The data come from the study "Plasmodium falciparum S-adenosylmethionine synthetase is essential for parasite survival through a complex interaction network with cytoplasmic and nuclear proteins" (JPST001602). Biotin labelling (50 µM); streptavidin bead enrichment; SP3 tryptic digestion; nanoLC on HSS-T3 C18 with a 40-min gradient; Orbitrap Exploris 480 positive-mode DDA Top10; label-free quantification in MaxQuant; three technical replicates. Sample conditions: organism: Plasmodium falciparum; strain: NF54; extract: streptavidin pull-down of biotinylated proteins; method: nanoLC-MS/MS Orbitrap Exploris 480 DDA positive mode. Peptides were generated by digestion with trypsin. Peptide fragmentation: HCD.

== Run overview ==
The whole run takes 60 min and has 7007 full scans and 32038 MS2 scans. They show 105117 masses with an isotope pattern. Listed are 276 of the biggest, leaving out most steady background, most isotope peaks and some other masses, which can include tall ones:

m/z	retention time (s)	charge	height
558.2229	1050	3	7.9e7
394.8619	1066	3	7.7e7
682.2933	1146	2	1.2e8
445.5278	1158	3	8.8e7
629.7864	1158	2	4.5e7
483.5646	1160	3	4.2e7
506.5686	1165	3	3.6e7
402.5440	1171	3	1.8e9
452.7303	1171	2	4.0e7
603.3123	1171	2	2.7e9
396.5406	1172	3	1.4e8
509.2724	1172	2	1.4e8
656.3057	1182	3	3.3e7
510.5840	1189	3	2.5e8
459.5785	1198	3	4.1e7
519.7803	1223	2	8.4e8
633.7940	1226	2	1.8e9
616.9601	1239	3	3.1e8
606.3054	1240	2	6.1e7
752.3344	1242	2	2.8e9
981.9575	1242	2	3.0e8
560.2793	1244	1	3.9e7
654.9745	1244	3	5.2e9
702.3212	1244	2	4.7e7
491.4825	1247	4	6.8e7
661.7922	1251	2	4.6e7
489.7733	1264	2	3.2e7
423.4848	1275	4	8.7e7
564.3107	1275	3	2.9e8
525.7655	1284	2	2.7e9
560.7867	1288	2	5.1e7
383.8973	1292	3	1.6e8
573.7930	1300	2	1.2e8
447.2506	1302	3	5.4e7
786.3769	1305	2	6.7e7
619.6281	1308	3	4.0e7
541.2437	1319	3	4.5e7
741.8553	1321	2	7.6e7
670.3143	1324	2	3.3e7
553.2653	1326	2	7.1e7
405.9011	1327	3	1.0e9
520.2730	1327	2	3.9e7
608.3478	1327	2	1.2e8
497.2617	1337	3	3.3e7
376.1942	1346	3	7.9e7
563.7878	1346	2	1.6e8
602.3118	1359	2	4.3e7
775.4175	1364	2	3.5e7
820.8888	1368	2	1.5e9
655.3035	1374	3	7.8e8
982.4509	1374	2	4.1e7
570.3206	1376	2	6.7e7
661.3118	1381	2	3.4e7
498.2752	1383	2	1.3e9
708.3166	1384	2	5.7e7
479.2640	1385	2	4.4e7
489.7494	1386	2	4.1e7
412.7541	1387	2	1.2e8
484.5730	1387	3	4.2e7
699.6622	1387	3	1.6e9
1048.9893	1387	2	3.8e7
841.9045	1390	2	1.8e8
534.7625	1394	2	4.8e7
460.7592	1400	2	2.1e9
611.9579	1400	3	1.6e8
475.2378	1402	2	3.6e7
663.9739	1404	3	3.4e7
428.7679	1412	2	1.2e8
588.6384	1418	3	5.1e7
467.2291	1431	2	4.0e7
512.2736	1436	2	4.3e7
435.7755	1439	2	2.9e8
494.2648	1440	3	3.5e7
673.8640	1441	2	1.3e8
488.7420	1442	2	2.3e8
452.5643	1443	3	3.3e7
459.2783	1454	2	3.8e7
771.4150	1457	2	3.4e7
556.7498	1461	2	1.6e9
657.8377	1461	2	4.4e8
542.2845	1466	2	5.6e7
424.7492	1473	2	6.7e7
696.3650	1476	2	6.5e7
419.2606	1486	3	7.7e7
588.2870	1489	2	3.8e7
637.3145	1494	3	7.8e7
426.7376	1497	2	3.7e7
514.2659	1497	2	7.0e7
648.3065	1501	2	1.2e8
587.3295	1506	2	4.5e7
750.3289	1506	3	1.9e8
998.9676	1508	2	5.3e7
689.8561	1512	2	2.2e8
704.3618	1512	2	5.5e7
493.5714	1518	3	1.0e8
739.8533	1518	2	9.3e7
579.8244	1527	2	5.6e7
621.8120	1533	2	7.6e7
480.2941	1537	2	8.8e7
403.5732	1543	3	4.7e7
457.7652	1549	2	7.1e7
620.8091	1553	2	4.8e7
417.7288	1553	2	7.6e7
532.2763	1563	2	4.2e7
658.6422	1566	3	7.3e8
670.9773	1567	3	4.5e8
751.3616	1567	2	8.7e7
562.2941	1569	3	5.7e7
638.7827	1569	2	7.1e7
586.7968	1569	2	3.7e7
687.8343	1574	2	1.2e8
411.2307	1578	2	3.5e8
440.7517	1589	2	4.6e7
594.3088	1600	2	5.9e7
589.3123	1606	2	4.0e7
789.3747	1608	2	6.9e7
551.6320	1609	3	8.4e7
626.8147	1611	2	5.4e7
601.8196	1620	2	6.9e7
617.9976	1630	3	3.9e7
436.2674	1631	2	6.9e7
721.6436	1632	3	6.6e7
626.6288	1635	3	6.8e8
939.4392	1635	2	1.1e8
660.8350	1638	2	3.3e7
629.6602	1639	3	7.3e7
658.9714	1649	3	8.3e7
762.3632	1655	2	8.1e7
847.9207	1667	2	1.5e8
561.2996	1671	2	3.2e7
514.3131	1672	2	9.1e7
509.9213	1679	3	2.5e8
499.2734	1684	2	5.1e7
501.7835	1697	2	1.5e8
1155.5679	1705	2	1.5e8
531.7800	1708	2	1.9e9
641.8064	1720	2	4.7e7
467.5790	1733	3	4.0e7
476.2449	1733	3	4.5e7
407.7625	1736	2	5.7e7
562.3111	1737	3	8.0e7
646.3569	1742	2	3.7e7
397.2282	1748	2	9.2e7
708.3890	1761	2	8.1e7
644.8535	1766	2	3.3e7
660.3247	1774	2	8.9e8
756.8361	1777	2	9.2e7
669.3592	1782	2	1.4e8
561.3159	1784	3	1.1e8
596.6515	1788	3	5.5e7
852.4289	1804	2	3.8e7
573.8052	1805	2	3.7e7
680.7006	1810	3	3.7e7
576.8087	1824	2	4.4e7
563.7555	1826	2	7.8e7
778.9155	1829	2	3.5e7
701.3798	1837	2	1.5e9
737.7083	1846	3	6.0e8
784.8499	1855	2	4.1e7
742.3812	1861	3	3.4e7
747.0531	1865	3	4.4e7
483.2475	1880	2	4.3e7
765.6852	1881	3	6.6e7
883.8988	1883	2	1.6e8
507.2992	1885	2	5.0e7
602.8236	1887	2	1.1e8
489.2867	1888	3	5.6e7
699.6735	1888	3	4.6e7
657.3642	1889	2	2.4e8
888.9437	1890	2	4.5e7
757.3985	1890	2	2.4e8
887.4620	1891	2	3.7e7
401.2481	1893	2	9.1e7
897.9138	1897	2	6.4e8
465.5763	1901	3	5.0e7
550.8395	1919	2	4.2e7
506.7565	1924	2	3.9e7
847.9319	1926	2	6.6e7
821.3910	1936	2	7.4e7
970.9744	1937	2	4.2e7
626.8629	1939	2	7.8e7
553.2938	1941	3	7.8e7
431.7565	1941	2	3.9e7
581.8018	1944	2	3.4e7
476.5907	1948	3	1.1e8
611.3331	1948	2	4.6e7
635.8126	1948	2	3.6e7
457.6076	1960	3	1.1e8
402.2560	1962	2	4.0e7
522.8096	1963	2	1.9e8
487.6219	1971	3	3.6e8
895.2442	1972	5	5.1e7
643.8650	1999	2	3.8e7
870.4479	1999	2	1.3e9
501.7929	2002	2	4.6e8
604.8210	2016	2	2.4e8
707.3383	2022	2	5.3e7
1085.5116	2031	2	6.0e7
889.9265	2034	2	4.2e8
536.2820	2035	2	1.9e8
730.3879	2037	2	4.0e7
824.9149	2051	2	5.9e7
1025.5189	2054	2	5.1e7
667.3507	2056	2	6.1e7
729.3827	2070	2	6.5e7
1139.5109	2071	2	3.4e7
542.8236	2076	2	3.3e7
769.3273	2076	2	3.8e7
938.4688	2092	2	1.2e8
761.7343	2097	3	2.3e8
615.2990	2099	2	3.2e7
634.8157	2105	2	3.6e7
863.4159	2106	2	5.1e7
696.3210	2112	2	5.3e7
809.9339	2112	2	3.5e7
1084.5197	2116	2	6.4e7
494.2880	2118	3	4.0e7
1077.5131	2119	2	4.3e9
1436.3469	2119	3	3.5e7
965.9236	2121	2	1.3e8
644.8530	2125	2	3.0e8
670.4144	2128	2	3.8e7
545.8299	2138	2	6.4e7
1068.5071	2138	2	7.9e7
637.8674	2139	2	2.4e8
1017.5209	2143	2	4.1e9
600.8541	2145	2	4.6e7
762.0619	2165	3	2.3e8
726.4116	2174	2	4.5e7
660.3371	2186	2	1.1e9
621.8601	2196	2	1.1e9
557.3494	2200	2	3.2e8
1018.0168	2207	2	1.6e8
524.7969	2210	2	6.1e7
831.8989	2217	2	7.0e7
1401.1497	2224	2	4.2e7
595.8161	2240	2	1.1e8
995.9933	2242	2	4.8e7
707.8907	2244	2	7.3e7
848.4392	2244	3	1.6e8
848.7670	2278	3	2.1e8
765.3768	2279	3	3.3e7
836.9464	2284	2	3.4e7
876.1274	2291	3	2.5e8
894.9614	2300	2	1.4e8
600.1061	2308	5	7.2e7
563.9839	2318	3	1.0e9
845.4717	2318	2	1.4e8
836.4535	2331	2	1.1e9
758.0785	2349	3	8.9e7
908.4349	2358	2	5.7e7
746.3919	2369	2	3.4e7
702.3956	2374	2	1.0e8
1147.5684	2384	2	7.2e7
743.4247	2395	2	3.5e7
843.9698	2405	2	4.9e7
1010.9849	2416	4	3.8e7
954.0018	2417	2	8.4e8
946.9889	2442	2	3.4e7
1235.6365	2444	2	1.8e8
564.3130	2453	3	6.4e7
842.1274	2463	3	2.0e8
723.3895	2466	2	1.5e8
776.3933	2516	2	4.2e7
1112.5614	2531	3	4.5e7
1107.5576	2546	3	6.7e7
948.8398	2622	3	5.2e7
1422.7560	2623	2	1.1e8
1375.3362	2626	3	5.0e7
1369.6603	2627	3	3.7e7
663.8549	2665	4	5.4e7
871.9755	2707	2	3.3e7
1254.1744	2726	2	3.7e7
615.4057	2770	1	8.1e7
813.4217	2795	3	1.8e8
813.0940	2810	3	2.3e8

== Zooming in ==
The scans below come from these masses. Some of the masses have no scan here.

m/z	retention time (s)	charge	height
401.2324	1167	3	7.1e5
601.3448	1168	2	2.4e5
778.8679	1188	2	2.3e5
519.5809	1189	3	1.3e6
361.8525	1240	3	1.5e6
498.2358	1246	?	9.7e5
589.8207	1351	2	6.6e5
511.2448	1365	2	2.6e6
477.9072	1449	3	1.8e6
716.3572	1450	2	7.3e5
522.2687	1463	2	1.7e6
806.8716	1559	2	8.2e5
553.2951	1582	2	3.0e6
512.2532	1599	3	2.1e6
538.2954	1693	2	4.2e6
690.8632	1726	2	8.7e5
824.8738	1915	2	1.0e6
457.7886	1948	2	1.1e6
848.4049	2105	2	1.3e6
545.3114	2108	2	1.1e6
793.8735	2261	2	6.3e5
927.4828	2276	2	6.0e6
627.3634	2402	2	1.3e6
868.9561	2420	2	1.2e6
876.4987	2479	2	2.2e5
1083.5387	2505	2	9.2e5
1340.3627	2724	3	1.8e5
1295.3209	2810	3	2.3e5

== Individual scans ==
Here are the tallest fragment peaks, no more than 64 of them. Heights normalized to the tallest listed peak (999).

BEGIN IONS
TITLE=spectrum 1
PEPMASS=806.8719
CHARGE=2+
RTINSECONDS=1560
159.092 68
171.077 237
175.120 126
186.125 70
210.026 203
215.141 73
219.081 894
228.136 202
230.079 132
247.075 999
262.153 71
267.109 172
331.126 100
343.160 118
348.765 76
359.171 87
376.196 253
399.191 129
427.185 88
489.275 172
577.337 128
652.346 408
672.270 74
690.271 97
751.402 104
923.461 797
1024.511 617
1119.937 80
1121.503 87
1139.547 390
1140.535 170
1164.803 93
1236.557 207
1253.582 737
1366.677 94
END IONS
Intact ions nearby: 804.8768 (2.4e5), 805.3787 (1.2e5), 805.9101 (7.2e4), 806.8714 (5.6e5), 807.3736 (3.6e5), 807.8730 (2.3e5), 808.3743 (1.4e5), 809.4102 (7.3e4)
Top candidate: DMINDTN[Deamidated]GVYINSR (confidence 90%)
Ions assigned: 175.120 -> y_1 +R; 262.153 -> y_2 +S; 376.196 -> y_3 +N; 489.275 -> y_4 +I; 652.346 -> y_5 +Y; 751.402 -> y_6 +V; 923.461 -> y_8 +N[Deamidated]G; 1024.511 -> y_9 +T; 1139.547 -> y_10 +D; 1253.582 -> y_11 +N; 1366.677 -> y_12 +I; 247.075 -> b_2 +DM; 690.271 -> b_6; 359.171 -> y_3-NH3; 1236.557 -> y_11-NH3; 672.270 -> b_6-H2O; 219.081 -> a_2; 228.136 -> int IN; 230.079 -> int ND; 331.126 -> int NDT

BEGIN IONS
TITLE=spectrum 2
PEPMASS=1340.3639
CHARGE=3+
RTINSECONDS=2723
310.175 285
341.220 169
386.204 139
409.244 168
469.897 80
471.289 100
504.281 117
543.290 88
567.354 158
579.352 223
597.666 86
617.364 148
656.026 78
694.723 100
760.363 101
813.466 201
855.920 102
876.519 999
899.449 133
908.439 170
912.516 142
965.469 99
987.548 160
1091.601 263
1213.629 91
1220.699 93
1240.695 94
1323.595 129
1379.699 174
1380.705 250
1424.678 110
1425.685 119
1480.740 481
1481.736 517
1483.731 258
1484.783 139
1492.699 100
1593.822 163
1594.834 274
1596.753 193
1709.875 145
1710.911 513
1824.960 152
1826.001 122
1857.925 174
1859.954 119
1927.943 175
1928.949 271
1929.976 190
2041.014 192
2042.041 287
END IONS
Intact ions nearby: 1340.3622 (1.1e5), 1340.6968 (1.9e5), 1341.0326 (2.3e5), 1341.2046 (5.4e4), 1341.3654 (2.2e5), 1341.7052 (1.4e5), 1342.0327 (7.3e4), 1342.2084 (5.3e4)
Top candidate: IINYLNEEQNHIDIFAIGTNLITC[Carbamidomethyl]QSQPSLGLVYK (confidence 90%)
Ions assigned: 310.175 -> y_2 +YK; 409.244 -> y_3 +V; 579.352 -> y_5 +GL; 876.519 -> y_8 +PSL; 1091.601 -> y_10 +SQ; 1379.699 -> y_12 +C[Carbamidomethyl]Q; 1480.740 -> y_13 +T; 1593.822 -> y_14 +I; 341.220 -> b_3 +IIN; 504.281 -> b_4 +Y; 617.364 -> b_5 +L; 1481.736 -> b_12; 1596.753 -> b_13 +D; 1709.875 -> b_14 +I; 1927.943 -> b_16 +FA; 2041.014 -> b_17 +I; 1213.629 -> b_21^2; 987.548 -> y_9-NH3; 386.204 -> int IGTN; 1380.705 -> y_12 iso1; 1594.834 -> y_14 iso1; 1928.949 -> b_16 iso1

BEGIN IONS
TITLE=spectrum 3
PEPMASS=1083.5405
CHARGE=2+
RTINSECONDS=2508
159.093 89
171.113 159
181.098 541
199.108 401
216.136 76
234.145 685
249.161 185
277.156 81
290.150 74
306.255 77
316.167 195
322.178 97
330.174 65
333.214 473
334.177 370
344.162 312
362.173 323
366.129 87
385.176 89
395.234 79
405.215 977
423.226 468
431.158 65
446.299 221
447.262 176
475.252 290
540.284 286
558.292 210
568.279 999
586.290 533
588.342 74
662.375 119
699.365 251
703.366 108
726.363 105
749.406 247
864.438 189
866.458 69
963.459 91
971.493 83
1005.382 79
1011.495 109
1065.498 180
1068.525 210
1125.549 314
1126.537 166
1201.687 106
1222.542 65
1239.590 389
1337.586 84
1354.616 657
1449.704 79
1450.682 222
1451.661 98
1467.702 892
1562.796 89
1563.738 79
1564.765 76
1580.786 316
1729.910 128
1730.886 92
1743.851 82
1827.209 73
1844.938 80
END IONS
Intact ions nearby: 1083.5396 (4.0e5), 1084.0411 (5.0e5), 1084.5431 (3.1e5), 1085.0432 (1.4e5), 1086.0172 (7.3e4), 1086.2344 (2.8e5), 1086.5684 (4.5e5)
Top candidate: [Gln->pyro-Glu]-QIPTYILDNGGFDSSEIVSK (confidence 99%)
Ions assigned: 234.145 -> y_2 +SK; 333.214 -> y_3 +V; 446.299 -> y_4 +I; 662.375 -> y_6 +SE; 749.406 -> y_7 +S; 864.438 -> y_8 +D; 1011.495 -> y_9 +F; 1068.525 -> y_10 +G; 1125.549 -> y_11 +G; 1239.590 -> y_12 +N; 1354.616 -> y_13 +D; 1467.702 -> y_14 +L; 1580.786 -> y_15 +I; 1743.851 -> y_16 +Y; 322.178 -> b_3 +[Gln->pyro-Glu]-QIP; 423.226 -> b_4 +T; 586.290 -> b_5 +Y; 216.136 -> y_2-H2O; 1337.586 -> y_13-NH3; 1449.704 -> y_14-H2O; 1450.682 -> y_14-NH3; 405.215 -> b_4-H2O; 568.279 -> b_5-H2O; 395.234 -> a_4; 558.292 -> a_5; 171.113 -> int PT-CO; 181.098 -> int PT-H2O; 199.108 -> int PT; 249.161 -> int YI-CO; 277.156 -> int YI; 344.162 -> int PTY-H2O; 362.173 -> int PTY; 588.342 -> int PTYIL; 703.366 -> int PTYILD

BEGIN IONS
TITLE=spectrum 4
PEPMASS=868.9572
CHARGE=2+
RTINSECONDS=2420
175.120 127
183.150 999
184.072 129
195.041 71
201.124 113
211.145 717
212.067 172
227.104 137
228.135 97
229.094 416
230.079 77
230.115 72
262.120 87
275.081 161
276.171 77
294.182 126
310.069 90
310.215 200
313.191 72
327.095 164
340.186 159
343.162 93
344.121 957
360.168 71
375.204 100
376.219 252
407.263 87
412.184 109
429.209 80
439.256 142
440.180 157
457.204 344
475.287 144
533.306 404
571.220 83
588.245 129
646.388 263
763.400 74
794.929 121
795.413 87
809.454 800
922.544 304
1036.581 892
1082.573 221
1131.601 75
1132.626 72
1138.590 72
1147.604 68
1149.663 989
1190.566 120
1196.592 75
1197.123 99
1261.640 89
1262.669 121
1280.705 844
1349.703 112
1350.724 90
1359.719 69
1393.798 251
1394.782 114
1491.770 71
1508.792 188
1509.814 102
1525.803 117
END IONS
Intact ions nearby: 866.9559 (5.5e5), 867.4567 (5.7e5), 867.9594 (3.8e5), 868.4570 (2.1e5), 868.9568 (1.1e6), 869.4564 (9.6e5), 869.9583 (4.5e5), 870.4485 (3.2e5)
Top candidate: NNDLMLNIYIGSITR (confidence 99%)
Ions assigned: 175.120 -> y_1 +R; 276.171 -> y_2 +T; 533.306 -> y_5 +GSI; 646.388 -> y_6 +I; 809.454 -> y_7 +Y; 922.544 -> y_8 +I; 1036.581 -> y_9 +N; 1149.663 -> y_10 +L; 1280.705 -> y_11 +M; 1393.798 -> y_12 +L; 229.094 -> b_2 +NN; 344.121 -> b_3 +D; 457.204 -> b_4 +L; 588.245 -> b_5 +M; 1261.640 -> b_11; 1132.626 -> y_10-NH3; 1491.770 -> y_13-NH3; 212.067 -> b_2-NH3; 327.095 -> b_3-NH3; 440.180 -> b_4-NH3; 571.220 -> b_5-NH3; 429.209 -> a_4; 201.124 -> int SI; 228.135 -> int LN; 230.079 -> int ND; 343.162 -> int NDL

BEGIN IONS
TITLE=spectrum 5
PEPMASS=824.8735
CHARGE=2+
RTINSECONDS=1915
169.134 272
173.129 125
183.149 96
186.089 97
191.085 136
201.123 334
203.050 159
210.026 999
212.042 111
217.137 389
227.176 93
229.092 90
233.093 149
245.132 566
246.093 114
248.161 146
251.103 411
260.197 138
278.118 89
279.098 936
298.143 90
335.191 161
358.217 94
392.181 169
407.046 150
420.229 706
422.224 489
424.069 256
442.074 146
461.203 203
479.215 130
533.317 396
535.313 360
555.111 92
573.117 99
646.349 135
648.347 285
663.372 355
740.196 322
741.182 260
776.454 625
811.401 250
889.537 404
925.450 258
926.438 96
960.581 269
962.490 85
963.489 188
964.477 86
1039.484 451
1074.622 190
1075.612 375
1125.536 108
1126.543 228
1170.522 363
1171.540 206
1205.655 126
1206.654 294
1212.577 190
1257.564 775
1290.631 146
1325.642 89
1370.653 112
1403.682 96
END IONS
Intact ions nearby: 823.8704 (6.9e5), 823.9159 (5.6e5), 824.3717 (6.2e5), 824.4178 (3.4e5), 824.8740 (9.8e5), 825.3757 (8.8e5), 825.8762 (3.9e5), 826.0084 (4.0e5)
Top candidate: YDISMNNYDIC[Carbamidomethyl]IK (confidence 99%)
Ions assigned: 260.197 -> y_2 +IK; 420.229 -> y_3 +C[Carbamidomethyl]; 533.317 -> y_4 +I; 648.347 -> y_5 +D; 811.401 -> y_6 +Y; 925.450 -> y_7 +N; 1039.484 -> y_8 +N; 1170.522 -> y_9 +M; 1257.564 -> y_10 +S; 1370.653 -> y_11 +I; 279.098 -> b_2 +YD; 392.181 -> b_3 +I; 479.215 -> b_4 +S; 461.203 -> b_4-H2O; 251.103 -> a_2

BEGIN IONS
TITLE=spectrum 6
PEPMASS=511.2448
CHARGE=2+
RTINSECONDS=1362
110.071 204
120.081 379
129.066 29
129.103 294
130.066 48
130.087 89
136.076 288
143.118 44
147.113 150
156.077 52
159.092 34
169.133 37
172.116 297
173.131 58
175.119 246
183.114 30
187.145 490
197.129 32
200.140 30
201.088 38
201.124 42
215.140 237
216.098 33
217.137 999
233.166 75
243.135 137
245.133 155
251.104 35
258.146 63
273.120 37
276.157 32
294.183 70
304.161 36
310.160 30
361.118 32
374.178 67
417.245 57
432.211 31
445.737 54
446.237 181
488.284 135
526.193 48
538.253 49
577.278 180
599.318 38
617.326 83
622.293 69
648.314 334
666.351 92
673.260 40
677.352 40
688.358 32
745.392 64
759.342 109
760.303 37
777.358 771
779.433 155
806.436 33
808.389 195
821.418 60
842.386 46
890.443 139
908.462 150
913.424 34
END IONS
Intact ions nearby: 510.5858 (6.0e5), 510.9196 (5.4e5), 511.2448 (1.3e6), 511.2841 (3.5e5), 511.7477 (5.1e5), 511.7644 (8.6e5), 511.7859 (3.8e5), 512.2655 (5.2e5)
Top candidate: MIEAMGVDR (confidence 99%)
Ions assigned: 175.119 -> y_1 +R; 446.237 -> y_4 +GVD; 577.278 -> y_5 +M; 648.314 -> y_6 +A; 777.358 -> y_7 +E; 890.443 -> y_8 +I; 245.133 -> b_2 +MI; 374.178 -> b_3 +E; 273.120 -> y_2-NH3; 759.342 -> y_7-H2O; 217.137 -> a_2

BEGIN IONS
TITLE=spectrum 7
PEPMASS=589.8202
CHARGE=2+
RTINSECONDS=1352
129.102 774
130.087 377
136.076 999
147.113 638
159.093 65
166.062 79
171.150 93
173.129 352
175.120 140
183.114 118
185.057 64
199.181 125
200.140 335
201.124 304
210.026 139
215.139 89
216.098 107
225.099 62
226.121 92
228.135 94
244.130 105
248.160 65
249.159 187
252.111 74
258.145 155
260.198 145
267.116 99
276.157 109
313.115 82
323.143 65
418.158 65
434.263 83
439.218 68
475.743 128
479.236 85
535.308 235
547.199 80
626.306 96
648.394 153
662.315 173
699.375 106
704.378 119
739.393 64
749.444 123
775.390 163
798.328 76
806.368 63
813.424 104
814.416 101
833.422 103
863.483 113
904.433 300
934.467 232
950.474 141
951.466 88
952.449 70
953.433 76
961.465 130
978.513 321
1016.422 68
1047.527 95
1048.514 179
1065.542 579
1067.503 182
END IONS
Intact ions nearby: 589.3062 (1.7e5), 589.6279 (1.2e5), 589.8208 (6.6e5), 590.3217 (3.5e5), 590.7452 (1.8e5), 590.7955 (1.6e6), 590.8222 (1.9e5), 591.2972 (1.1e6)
Top candidate: ISDNTITSSIK (confidence 99%)
Ions assigned: 147.113 -> y_1 +K; 260.198 -> y_2 +I; 434.263 -> y_4 +SS; 535.308 -> y_5 +T; 648.394 -> y_6 +I; 749.444 -> y_7 +T; 863.483 -> y_8 +N; 978.513 -> y_9 +D; 1065.542 -> y_10 +S; 201.124 -> b_2 +IS; 129.102 -> y_1-H2O; 130.087 -> y_1-NH3; 1047.527 -> y_10-H2O; 1048.514 -> y_10-NH3; 183.114 -> b_2-H2O; 173.129 -> a_2; 418.158 -> int SDNT

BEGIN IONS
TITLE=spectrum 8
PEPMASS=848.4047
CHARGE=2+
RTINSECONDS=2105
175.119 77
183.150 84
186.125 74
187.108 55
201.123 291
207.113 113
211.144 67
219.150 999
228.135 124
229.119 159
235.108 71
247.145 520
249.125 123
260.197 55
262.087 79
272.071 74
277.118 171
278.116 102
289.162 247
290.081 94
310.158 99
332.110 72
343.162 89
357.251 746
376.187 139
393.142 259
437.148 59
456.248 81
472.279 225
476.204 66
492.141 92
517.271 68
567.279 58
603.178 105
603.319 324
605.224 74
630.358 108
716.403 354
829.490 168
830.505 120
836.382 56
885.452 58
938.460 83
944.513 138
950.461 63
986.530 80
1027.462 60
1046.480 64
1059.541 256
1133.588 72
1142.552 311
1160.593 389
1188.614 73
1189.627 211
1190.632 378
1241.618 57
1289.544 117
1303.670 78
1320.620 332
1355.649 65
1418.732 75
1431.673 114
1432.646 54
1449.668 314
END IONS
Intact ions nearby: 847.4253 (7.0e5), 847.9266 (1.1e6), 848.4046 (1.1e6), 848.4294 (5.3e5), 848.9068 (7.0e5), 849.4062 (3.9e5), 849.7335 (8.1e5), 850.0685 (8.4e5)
Top candidate: VFEC[Carbamidomethyl]TDDIIMDPIK (confidence 99%)
Ions assigned: 260.197 -> y_2 +IK; 357.251 -> y_3 +P; 472.279 -> y_4 +D; 603.319 -> y_5 +M; 716.403 -> y_6 +I; 829.490 -> y_7 +I; 944.513 -> y_8 +D; 1059.541 -> y_9 +D; 1160.593 -> y_10 +T; 1320.620 -> y_11 +C[Carbamidomethyl]; 1449.668 -> y_12 +E; 247.145 -> b_2 +VF; 376.187 -> b_3 +E; 1432.646 -> y_12-NH3; 219.150 -> a_2; 183.150 -> int PI-CO; 201.123 -> int DI-CO; 211.144 -> int PI; 229.119 -> int DI; 249.125 -> int FE-CO; 262.087 -> int C[Carbamidomethyl]T; 272.071 -> int EC[Carbamidomethyl]-H2O; 277.118 -> int FE; 290.081 -> int EC[Carbamidomethyl]; 332.110 -> int TDD; 437.148 -> int FEC[Carbamidomethyl]; 492.141 -> int C[Carbamidomethyl]TDD

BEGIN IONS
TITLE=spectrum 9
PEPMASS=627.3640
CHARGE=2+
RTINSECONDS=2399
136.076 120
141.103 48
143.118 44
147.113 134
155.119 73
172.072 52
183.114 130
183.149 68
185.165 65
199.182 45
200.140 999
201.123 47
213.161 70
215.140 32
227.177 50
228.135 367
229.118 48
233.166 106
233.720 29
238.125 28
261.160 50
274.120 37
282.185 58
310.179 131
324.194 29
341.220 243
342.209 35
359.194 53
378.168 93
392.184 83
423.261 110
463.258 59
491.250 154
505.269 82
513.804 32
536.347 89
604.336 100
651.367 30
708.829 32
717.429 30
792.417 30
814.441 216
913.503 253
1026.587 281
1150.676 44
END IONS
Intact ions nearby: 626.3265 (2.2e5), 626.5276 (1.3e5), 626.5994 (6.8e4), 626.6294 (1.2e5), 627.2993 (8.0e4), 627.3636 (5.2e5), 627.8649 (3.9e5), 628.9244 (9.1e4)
Top candidate: NLLVYDILYK (confidence 99%)
Ions assigned: 147.113 -> y_1 +K; 310.179 -> y_2 +Y; 423.261 -> y_3 +L; 536.347 -> y_4 +I; 651.367 -> y_5 +D; 814.441 -> y_6 +Y; 913.503 -> y_7 +V; 1026.587 -> y_8 +L; 513.804 -> y_8^2; 228.135 -> b_2 +NL; 341.220 -> b_3 +L; 324.194 -> b_3-NH3; 200.140 -> a_2; 185.165 -> int LV-CO; 199.182 -> int LL-CO; 201.123 -> int DI-CO; 213.161 -> int LV; 227.177 -> int LL; 229.118 -> int DI; 378.168 -> int VYD; 392.184 -> int YDI; 491.250 -> int LVYD; 505.269 -> int YDIL; 136.076 -> Y immonium

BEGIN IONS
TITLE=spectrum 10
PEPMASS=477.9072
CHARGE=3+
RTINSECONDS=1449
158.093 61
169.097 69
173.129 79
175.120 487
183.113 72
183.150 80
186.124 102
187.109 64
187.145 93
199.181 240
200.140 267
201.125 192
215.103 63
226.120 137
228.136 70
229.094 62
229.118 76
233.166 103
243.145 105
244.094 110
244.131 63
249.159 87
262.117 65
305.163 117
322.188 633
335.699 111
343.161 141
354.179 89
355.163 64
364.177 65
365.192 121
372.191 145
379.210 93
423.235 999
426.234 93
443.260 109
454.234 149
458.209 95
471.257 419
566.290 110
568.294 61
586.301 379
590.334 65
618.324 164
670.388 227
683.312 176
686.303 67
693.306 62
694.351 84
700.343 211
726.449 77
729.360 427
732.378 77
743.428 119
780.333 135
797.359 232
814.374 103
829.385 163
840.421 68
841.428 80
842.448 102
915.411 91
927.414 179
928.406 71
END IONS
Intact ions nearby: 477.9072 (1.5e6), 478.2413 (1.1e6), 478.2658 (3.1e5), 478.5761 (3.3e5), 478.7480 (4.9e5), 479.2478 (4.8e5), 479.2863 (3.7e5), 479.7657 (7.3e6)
Top candidate: KNEVFNNYTFR (confidence 99%)
Ions assigned: 175.120 -> y_1 +R; 322.188 -> y_2 +F; 423.235 -> y_3 +T; 586.301 -> y_4 +Y; 700.343 -> y_5 +N; 814.374 -> y_6 +N; 243.145 -> b_2 +KN; 372.191 -> b_3 +E; 471.257 -> b_4 +V; 618.324 -> b_5 +F; 732.378 -> b_6 +N; 158.093 -> y_1-NH3; 305.163 -> y_2-NH3; 568.294 -> y_4-H2O; 683.312 -> y_5-NH3; 797.359 -> y_6-NH3; 226.120 -> b_2-NH3; 354.179 -> b_3-H2O; 355.163 -> b_3-NH3; 454.234 -> b_4-NH3; 829.385 -> b_7-NH3; 443.260 -> a_4; 590.334 -> a_5; 201.125 -> int EV-CO; 229.094 -> int NN; 229.118 -> int EV; 244.094 -> int NE; 262.117 -> int FN; 343.161 -> int NEV

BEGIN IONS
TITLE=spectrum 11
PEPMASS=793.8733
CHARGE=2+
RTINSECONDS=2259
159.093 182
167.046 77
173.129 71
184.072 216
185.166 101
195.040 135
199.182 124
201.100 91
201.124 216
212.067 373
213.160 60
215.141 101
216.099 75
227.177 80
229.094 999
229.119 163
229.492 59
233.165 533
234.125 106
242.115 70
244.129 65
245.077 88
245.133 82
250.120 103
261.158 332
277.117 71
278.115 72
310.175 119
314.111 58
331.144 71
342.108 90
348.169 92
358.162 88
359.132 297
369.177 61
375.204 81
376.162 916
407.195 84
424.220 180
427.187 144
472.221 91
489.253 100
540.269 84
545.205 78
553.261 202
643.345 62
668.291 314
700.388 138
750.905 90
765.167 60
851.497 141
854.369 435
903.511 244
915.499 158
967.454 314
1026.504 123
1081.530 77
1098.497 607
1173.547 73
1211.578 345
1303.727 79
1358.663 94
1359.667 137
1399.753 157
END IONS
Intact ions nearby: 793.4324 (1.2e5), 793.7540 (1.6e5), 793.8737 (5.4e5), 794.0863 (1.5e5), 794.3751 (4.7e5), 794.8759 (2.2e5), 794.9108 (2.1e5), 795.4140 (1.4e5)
Top candidate: NNFIMLWDENYK (confidence 99%)
Ions assigned: 310.175 -> y_2 +YK; 424.220 -> y_3 +N; 553.261 -> y_4 +E; 668.291 -> y_5 +D; 854.369 -> y_6 +W; 967.454 -> y_7 +L; 1098.497 -> y_8 +M; 1211.578 -> y_9 +I; 229.094 -> b_2 +NN; 376.162 -> b_3 +F; 407.195 -> y_3-NH3; 212.067 -> b_2-NH3; 359.132 -> b_3-NH3; 472.221 -> b_4-NH3; 201.100 -> a_2; 348.169 -> a_3; 233.165 -> int FI-CO; 245.077 -> int DE; 245.133 -> int IM; 250.120 -> int NY-CO; 261.158 -> int FI; 278.115 -> int NY; 375.204 -> int NFI; 159.093 -> W immonium

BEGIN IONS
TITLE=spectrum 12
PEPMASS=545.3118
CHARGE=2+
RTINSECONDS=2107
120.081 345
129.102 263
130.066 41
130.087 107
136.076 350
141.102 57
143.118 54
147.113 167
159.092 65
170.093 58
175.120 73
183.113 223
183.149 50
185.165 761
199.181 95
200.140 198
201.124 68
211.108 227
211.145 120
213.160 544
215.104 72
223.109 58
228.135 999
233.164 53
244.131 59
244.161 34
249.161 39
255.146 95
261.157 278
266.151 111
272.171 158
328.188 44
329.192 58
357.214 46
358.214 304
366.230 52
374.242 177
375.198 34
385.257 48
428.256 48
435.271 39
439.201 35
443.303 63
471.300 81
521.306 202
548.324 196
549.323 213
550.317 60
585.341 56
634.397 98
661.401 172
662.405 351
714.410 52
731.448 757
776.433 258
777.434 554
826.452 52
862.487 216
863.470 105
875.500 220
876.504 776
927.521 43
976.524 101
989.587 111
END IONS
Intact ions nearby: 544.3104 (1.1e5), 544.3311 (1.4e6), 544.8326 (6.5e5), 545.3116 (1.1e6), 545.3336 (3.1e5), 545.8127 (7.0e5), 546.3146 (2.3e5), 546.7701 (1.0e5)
Top candidate: LNMPLFINK (confidence 99%)
Ions assigned: 147.113 -> y_1 +K; 261.157 -> y_2 +N; 374.242 -> y_3 +I; 521.306 -> y_4 +F; 634.397 -> y_5 +L; 731.448 -> y_6 +P; 366.230 -> y_6^2; 862.487 -> y_7 +M; 976.524 -> y_8 +N; 228.135 -> b_2 +LN; 129.102 -> y_1-H2O; 130.087 -> y_1-NH3; 244.131 -> y_2-NH3; 357.214 -> y_3-NH3; 211.108 -> b_2-NH3; 439.201 -> b_4-NH3; 200.140 -> a_2; 358.214 -> int PLF; 471.300 -> int PLFI; 585.341 -> int PLFIN; 120.081 -> F immonium
Probable co-eluting peptide: VLVDIYIPR (2+), giving 175.120 -> y_1; 213.160 -> b_2; 272.171 -> y_2; 385.257 -> y_3; 548.324 -> y_4; 661.401 -> y_5; 776.433 -> y_6; 875.500 -> y_7

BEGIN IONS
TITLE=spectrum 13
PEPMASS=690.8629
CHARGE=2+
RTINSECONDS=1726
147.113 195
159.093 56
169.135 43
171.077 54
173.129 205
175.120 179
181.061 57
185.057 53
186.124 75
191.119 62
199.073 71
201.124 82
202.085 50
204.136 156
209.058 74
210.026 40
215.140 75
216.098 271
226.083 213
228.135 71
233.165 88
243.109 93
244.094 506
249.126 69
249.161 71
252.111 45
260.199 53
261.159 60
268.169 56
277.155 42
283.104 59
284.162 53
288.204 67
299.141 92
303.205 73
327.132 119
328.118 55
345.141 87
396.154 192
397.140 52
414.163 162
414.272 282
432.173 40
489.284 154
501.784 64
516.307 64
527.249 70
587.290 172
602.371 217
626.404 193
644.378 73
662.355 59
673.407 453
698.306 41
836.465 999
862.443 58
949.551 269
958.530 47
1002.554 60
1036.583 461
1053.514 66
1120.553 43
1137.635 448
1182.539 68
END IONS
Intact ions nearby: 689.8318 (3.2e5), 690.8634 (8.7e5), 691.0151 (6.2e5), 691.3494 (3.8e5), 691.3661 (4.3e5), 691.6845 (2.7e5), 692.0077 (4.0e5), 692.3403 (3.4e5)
Top candidate: NETSIYAISNIR (confidence 99%)
Ions assigned: 175.120 -> y_1 +R; 288.204 -> y_2 +I; 489.284 -> y_4 +SN; 602.371 -> y_5 +I; 673.407 -> y_6 +A; 836.465 -> y_7 +Y; 949.551 -> y_8 +I; 1036.583 -> y_9 +S; 1137.635 -> y_10 +T; 244.094 -> b_2 +NE; 345.141 -> b_3 +T; 432.173 -> b_4 +S; 226.083 -> b_2-H2O; 327.132 -> b_3-H2O; 328.118 -> b_3-NH3; 414.163 -> b_4-H2O; 527.249 -> b_5-H2O; 216.098 -> a_2; 173.129 -> int SI-CO; 201.124 -> int SI; 202.085 -> int SN; 228.135 -> int NI; 249.161 -> int IY-CO; 277.155 -> int IY

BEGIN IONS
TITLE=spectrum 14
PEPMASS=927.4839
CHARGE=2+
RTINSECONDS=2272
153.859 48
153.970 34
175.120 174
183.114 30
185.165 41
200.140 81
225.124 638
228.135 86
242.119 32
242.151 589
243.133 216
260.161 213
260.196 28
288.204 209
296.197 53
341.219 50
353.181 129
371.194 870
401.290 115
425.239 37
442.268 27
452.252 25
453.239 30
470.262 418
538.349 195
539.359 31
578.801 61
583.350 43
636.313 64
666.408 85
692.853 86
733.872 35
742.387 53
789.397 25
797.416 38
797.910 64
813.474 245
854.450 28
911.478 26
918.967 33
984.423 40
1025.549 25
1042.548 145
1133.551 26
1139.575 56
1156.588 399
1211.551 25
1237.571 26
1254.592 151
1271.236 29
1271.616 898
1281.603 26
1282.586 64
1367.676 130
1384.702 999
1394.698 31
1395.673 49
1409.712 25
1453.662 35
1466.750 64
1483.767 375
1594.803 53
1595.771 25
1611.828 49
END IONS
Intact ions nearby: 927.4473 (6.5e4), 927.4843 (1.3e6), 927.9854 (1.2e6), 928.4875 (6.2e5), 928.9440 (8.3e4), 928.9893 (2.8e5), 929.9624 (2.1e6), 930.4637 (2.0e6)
Top candidate: [Acetyl]-SLQVIDNNDFQHILR (confidence 99%)
Ions assigned: 175.120 -> y_1 +R; 288.204 -> y_2 +L; 401.290 -> y_3 +I; 538.349 -> y_4 +H; 666.408 -> y_5 +Q; 813.474 -> y_6 +F; 1042.548 -> y_8 +ND; 1156.588 -> y_9 +N; 578.801 -> y_9^2; 1271.616 -> y_10 +D; 636.313 -> y_10^2; 1384.702 -> y_11 +I; 692.853 -> y_11^2; 1483.767 -> y_12 +V; 742.387 -> y_12^2; 1611.828 -> y_13 +Q; 243.133 -> b_2 +[Acetyl]-SL; 371.194 -> b_3 +Q; 470.262 -> b_4 +V; 583.350 -> b_5 +I; 1453.662 -> b_12; 911.478 -> y_7-NH3; 1139.575 -> y_9-NH3; 1254.592 -> y_10-NH3; 1367.676 -> y_11-NH3; 1466.750 -> y_12-NH3; 733.872 -> y_12-NH3^2; 1594.803 -> y_13-NH3; 797.416 -> y_13-H2O^2; 797.910 -> y_13-NH3^2; 854.450 -> y_14-NH3^2; 225.124 -> b_2-H2O; 353.181 -> b_3-H2O; 452.252 -> b_4-H2O; 453.239 -> b_4-NH3; 442.268 -> a_4; 918.967 -> p-NH3^2; 200.140 -> int QV-CO; 228.135 -> int QV; 242.151 -> int LQ; 341.219 -> int LQV

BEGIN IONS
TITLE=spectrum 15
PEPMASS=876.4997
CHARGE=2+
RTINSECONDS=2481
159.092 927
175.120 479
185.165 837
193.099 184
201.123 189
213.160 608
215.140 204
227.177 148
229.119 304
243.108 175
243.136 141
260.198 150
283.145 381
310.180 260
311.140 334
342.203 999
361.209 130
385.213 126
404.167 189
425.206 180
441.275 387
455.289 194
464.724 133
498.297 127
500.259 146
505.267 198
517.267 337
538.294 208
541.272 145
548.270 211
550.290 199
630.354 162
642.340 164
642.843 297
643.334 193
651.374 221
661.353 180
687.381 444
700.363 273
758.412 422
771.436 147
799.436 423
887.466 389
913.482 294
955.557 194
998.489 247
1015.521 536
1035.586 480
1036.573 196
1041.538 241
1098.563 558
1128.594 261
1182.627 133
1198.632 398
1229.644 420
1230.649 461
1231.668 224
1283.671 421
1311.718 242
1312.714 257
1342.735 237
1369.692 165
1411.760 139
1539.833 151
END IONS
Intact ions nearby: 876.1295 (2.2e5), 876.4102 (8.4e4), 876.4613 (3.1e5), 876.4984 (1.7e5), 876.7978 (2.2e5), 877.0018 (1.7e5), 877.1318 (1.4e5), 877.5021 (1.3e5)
Top candidate: VIEVLYGDVIIIDYK (confidence 99%)
Ions assigned: 310.180 -> y_2 +YK; 425.206 -> y_3 +D; 538.294 -> y_4 +I; 651.374 -> y_5 +I; 1035.586 -> y_9; 1198.632 -> y_10 +Y; 1311.718 -> y_11 +L; 1539.833 -> y_13 +EV; 213.160 -> b_2 +VI; 342.203 -> b_3 +E; 441.275 -> b_4 +V; 185.165 -> a_2; 455.289 -> int IEVL; 505.267 -> int EVLY; 1312.714 -> y_11 iso1
Probable co-eluting peptide: RVEESVVNQGWITLQEAGINLDR (3+), giving 175.120 -> y_1; 687.381 -> y_6; 700.363 -> b_6; 799.436 -> b_7; 887.466 -> y_8; 913.482 -> b_8; 1015.521 -> y_9; 1041.538 -> b_9; 1098.563 -> b_10; 1342.735 -> y_12

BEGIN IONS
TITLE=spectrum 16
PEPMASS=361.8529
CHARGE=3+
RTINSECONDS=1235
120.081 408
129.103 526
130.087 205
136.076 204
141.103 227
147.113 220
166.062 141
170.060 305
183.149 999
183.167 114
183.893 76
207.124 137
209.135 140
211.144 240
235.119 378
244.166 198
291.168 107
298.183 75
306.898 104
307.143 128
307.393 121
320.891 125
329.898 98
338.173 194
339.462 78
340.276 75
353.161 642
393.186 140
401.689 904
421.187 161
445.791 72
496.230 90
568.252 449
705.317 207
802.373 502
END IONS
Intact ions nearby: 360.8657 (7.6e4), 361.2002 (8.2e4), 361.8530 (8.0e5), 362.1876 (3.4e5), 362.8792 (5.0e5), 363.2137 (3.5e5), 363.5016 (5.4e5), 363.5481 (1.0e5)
Top candidate: APLPHFNC[Carbamidomethyl]K (confidence 99%)
Ions assigned: 147.113 -> y_1 +K; 307.143 -> y_2 +C[Carbamidomethyl]; 421.187 -> y_3 +N; 568.252 -> y_4 +F; 705.317 -> y_5 +H; 353.161 -> y_5^2; 802.373 -> y_6 +P; 401.689 -> y_6^2; 338.173 -> y_8^3 +PL; 129.103 -> y_1-H2O; 130.087 -> y_1-NH3; 141.103 -> a_2; 183.149 -> int PL-CO; 207.124 -> int PH-CO; 211.144 -> int PL; 235.119 -> int PH; 496.230 -> int PHFN; 120.081 -> F immonium

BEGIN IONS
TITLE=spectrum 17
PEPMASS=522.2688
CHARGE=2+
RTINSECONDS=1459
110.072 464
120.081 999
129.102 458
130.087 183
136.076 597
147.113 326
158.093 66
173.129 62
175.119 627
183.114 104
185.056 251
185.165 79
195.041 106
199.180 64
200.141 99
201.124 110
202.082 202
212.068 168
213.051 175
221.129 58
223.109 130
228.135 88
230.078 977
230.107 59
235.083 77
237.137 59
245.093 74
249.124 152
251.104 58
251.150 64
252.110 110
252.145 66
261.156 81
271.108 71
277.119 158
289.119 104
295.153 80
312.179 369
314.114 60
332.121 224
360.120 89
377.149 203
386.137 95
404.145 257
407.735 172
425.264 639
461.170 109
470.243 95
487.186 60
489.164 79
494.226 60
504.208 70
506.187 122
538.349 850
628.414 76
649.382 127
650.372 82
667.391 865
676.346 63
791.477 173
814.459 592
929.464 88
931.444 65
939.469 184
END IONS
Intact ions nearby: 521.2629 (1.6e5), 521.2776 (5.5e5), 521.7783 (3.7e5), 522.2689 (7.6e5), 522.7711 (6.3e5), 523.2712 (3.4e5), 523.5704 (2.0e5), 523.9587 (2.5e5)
Top candidate: DNFEILHR (confidence 99%)
Ions assigned: 175.119 -> y_1 +R; 312.179 -> y_2 +H; 425.264 -> y_3 +L; 538.349 -> y_4 +I; 667.391 -> y_5 +E; 814.459 -> y_6 +F; 407.735 -> y_6^2; 230.078 -> b_2 +DN; 377.149 -> b_3 +F; 506.187 -> b_4 +E; 158.093 -> y_1-NH3; 295.153 -> y_2-NH3; 649.382 -> y_5-H2O; 212.068 -> b_2-H2O; 213.051 -> b_2-NH3; 360.120 -> b_3-NH3; 489.164 -> b_4-NH3; 202.082 -> a_2; 249.124 -> int FE-CO; 251.150 -> int LH; 277.119 -> int FE; 110.072 -> H immonium; 120.081 -> F immonium

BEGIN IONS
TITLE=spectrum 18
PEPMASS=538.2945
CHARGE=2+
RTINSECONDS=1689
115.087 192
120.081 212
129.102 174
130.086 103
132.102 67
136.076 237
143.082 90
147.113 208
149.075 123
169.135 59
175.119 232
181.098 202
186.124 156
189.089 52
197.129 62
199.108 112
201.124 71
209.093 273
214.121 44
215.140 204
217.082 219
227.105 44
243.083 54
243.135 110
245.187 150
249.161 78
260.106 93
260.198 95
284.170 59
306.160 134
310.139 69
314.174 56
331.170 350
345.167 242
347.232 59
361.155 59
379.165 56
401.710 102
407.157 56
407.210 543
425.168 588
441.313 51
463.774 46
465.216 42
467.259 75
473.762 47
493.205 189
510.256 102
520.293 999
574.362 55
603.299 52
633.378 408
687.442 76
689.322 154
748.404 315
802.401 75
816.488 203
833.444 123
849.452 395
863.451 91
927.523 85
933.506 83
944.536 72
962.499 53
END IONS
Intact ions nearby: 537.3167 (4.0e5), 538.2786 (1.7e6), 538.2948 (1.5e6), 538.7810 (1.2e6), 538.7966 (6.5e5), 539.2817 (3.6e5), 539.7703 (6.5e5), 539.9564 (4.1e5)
Top candidate: MQEINLSIK (confidence 90%)
Ions assigned: 147.113 -> y_1 +K; 260.198 -> y_2 +I; 347.232 -> y_3 +S; 574.362 -> y_5 +NL; 687.442 -> y_6 +I; 816.488 -> y_7 +E; 944.536 -> y_8 +Q; 260.106 -> b_2 +MQ; 129.102 -> y_1-H2O; 130.086 -> y_1-NH3; 927.523 -> y_8-NH3; 463.774 -> y_8-H2O^2; 243.083 -> b_2-NH3; 361.155 -> a_3
Probable co-eluting peptide: EPTDILTMR (2+), giving 175.119 -> y_1; 227.105 -> b_2; 306.160 -> y_2; 407.210 -> y_3; 520.293 -> y_4; 633.378 -> y_5; 748.404 -> y_6; 849.452 -> y_7

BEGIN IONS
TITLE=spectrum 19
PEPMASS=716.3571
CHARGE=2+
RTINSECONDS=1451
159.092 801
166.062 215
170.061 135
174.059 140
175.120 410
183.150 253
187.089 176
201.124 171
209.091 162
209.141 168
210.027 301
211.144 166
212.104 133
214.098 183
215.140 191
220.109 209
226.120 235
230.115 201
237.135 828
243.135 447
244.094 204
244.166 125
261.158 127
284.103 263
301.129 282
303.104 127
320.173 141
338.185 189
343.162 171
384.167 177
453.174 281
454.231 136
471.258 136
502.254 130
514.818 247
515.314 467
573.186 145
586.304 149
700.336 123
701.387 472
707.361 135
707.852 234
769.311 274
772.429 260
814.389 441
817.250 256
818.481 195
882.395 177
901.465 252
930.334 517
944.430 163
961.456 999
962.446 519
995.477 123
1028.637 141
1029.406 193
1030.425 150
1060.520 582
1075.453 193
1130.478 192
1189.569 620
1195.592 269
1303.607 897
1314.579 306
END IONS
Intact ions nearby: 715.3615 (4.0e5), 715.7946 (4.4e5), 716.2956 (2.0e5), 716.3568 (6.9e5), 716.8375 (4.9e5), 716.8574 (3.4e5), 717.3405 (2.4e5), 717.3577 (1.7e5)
The same neutral mass as scan 10, in a different charge state and at about the same time. Shared peaks include scan 10's b_4, y_1, y_4, y_5 and y_6.
Top candidate: KNEVFNNYTFR (confidence 99%)
Ions assigned: 175.120 -> y_1 +R; 586.304 -> y_4 +YTF; 700.336 -> y_5 +N; 814.389 -> y_6 +N; 961.456 -> y_7 +F; 1060.520 -> y_8 +V; 1189.569 -> y_9 +E; 1303.607 -> y_10 +N; 471.258 -> b_4; 944.430 -> y_7-NH3; 226.120 -> b_2-NH3; 454.231 -> b_4-NH3; 707.361 -> p-H2O^2; 707.852 -> p-NH3^2; 343.162 -> int NEV

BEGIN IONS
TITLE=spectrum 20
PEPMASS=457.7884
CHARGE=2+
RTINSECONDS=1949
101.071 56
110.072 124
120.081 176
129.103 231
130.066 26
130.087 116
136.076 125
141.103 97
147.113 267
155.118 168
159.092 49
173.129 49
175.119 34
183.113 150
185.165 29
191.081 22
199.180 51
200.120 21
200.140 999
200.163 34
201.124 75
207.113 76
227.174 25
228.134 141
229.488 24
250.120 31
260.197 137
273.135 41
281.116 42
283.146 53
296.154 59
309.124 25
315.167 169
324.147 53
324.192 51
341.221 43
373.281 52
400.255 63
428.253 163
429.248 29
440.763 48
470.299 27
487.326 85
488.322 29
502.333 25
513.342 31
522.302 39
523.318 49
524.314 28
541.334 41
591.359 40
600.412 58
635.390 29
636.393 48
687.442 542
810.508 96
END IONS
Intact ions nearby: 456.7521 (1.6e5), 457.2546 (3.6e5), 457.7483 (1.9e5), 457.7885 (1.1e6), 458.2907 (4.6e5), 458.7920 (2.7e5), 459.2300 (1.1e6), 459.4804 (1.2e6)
Top candidate: NISLNLLK (confidence 99%)
Ions assigned: 147.113 -> y_1 +K; 260.197 -> y_2 +L; 373.281 -> y_3 +L; 487.326 -> y_4 +N; 600.412 -> y_5 +L; 687.442 -> y_6 +S; 228.134 -> b_2 +NI; 315.167 -> b_3 +S; 428.253 -> b_4 +L; 129.103 -> y_1-H2O; 130.087 -> y_1-NH3; 470.299 -> y_4-NH3; 200.140 -> a_2; 400.255 -> a_4; 173.129 -> int IS-CO; 183.113 -> int IS-H2O; 199.180 -> int LL-CO; 201.124 -> int IS; 227.174 -> int LL; 341.221 -> int LNL

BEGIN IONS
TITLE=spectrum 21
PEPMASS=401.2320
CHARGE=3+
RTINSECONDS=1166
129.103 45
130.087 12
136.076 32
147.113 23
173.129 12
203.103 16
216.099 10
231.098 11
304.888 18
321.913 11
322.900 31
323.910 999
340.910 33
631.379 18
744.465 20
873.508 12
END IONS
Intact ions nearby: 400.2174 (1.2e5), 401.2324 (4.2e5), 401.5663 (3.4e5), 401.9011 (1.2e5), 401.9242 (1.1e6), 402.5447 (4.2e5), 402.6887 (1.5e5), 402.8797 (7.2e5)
Top candidate: INTELENIKK (confidence 90%)
Ions assigned: 147.113 -> y_1 +K; 631.379 -> y_5; 744.465 -> y_6 +L; 873.508 -> y_7 +E; 129.103 -> y_1-H2O; 130.087 -> y_1-NH3

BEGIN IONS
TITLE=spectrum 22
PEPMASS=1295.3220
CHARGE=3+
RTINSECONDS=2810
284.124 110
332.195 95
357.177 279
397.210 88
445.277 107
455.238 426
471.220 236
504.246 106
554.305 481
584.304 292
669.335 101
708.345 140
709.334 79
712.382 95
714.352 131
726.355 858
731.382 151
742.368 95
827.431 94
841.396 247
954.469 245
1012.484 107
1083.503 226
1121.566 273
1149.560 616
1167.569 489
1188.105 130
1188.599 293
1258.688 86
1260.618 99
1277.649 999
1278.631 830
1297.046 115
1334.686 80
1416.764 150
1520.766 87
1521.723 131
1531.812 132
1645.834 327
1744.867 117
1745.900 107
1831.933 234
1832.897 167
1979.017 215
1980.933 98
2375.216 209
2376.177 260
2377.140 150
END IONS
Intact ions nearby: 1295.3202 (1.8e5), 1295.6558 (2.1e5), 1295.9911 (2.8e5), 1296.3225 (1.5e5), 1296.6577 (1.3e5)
Top candidate: NIENIFISSSSVFAPDAIFSVGGDGTYLESAHIIANK (confidence 90%)
Ions assigned: 332.195 -> y_3 +ANK; 445.277 -> y_4 +I; 1258.688 -> y_11; 1416.764 -> y_13 +GT; 1531.812 -> y_14 +D; 1645.834 -> y_16 +GG; 1744.867 -> y_17 +V; 1831.933 -> y_18 +S; 1979.017 -> y_19 +F; 2375.216 -> y_23; 1188.105 -> y_23^2; 1520.766 -> y_30^2; 357.177 -> b_3 +NIE; 471.220 -> b_4 +N; 584.304 -> b_5 +I; 731.382 -> b_6 +F; 714.352 -> b_6-NH3; 827.431 -> b_7-NH3; 284.124 -> int APD; 397.210 -> int PDAI; 504.246 -> int ENIF; 1188.599 -> y_23^2 iso1

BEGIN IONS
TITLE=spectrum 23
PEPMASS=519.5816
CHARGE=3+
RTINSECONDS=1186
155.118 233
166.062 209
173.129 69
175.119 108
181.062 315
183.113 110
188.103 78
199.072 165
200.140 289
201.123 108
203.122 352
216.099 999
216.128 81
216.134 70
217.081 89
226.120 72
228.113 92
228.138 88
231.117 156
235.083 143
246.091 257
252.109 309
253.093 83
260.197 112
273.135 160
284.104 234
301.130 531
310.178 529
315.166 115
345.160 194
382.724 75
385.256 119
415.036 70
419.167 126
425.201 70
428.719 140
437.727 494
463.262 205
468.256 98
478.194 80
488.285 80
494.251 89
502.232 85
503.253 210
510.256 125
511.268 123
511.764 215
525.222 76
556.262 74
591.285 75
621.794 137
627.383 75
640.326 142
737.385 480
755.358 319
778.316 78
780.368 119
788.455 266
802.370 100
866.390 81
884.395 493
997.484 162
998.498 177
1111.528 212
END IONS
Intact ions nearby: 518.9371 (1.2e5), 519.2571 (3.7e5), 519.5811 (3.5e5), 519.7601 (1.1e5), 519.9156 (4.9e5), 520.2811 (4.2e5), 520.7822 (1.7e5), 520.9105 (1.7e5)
Top candidate: SQVMNIEDSKDYK (confidence 99%)
Ions assigned: 310.178 -> y_2 +YK; 425.201 -> y_3 +D; 640.326 -> y_5 +SK; 755.358 -> y_6 +D; 884.395 -> y_7 +E; 997.484 -> y_8 +I; 1111.528 -> y_9 +N; 556.262 -> y_9^2; 621.794 -> y_10^2 +M; 216.099 -> b_2 +SQ; 315.166 -> b_3 +V; 802.370 -> b_7; 866.390 -> y_7-H2O; 199.072 -> b_2-NH3; 188.103 -> a_2; 345.160 -> int VMN

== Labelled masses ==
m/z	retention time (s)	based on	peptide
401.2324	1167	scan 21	INTELENIKK
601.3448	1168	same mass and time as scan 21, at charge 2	INTELENIKK
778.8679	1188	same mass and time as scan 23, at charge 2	SQVMNIEDSKDYK
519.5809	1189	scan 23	SQVMNIEDSKDYK
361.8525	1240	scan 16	APLPHFNC[Carbamidomethyl]K
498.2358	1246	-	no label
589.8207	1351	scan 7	ISDNTITSSIK
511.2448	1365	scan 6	MIEAMGVDR
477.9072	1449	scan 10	KNEVFNNYTFR
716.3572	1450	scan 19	KNEVFNNYTFR
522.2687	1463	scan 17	DNFEILHR
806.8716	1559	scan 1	DMINDTN[Deamidated]GVYINSR
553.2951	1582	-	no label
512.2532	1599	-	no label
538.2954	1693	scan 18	MQEINLSIK
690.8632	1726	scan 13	NETSIYAISNIR
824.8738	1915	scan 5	YDISMNNYDIC[Carbamidomethyl]IK
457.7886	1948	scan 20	NISLNLLK
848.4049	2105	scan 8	VFEC[Carbamidomethyl]TDDIIMDPIK
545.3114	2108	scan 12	LNMPLFINK
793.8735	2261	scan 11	NNFIMLWDENYK
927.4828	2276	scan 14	[Acetyl]-SLQVIDNNDFQHILR
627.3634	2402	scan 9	NLLVYDILYK
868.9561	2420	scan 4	NNDLMLNIYIGSITR
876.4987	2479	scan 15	VIEVLYGDVIIIDYK
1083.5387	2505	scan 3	[Gln->pyro-Glu]-QIPTYILDNGGFDSSEIVSK
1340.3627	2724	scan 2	IINYLNEEQNHIDIFAIGTNLITC[Carbamidomethyl]QSQPSLGLVYK
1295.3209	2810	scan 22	NIENIFISSSSVFAPDAIFSVGGDGTYLESAHIIANK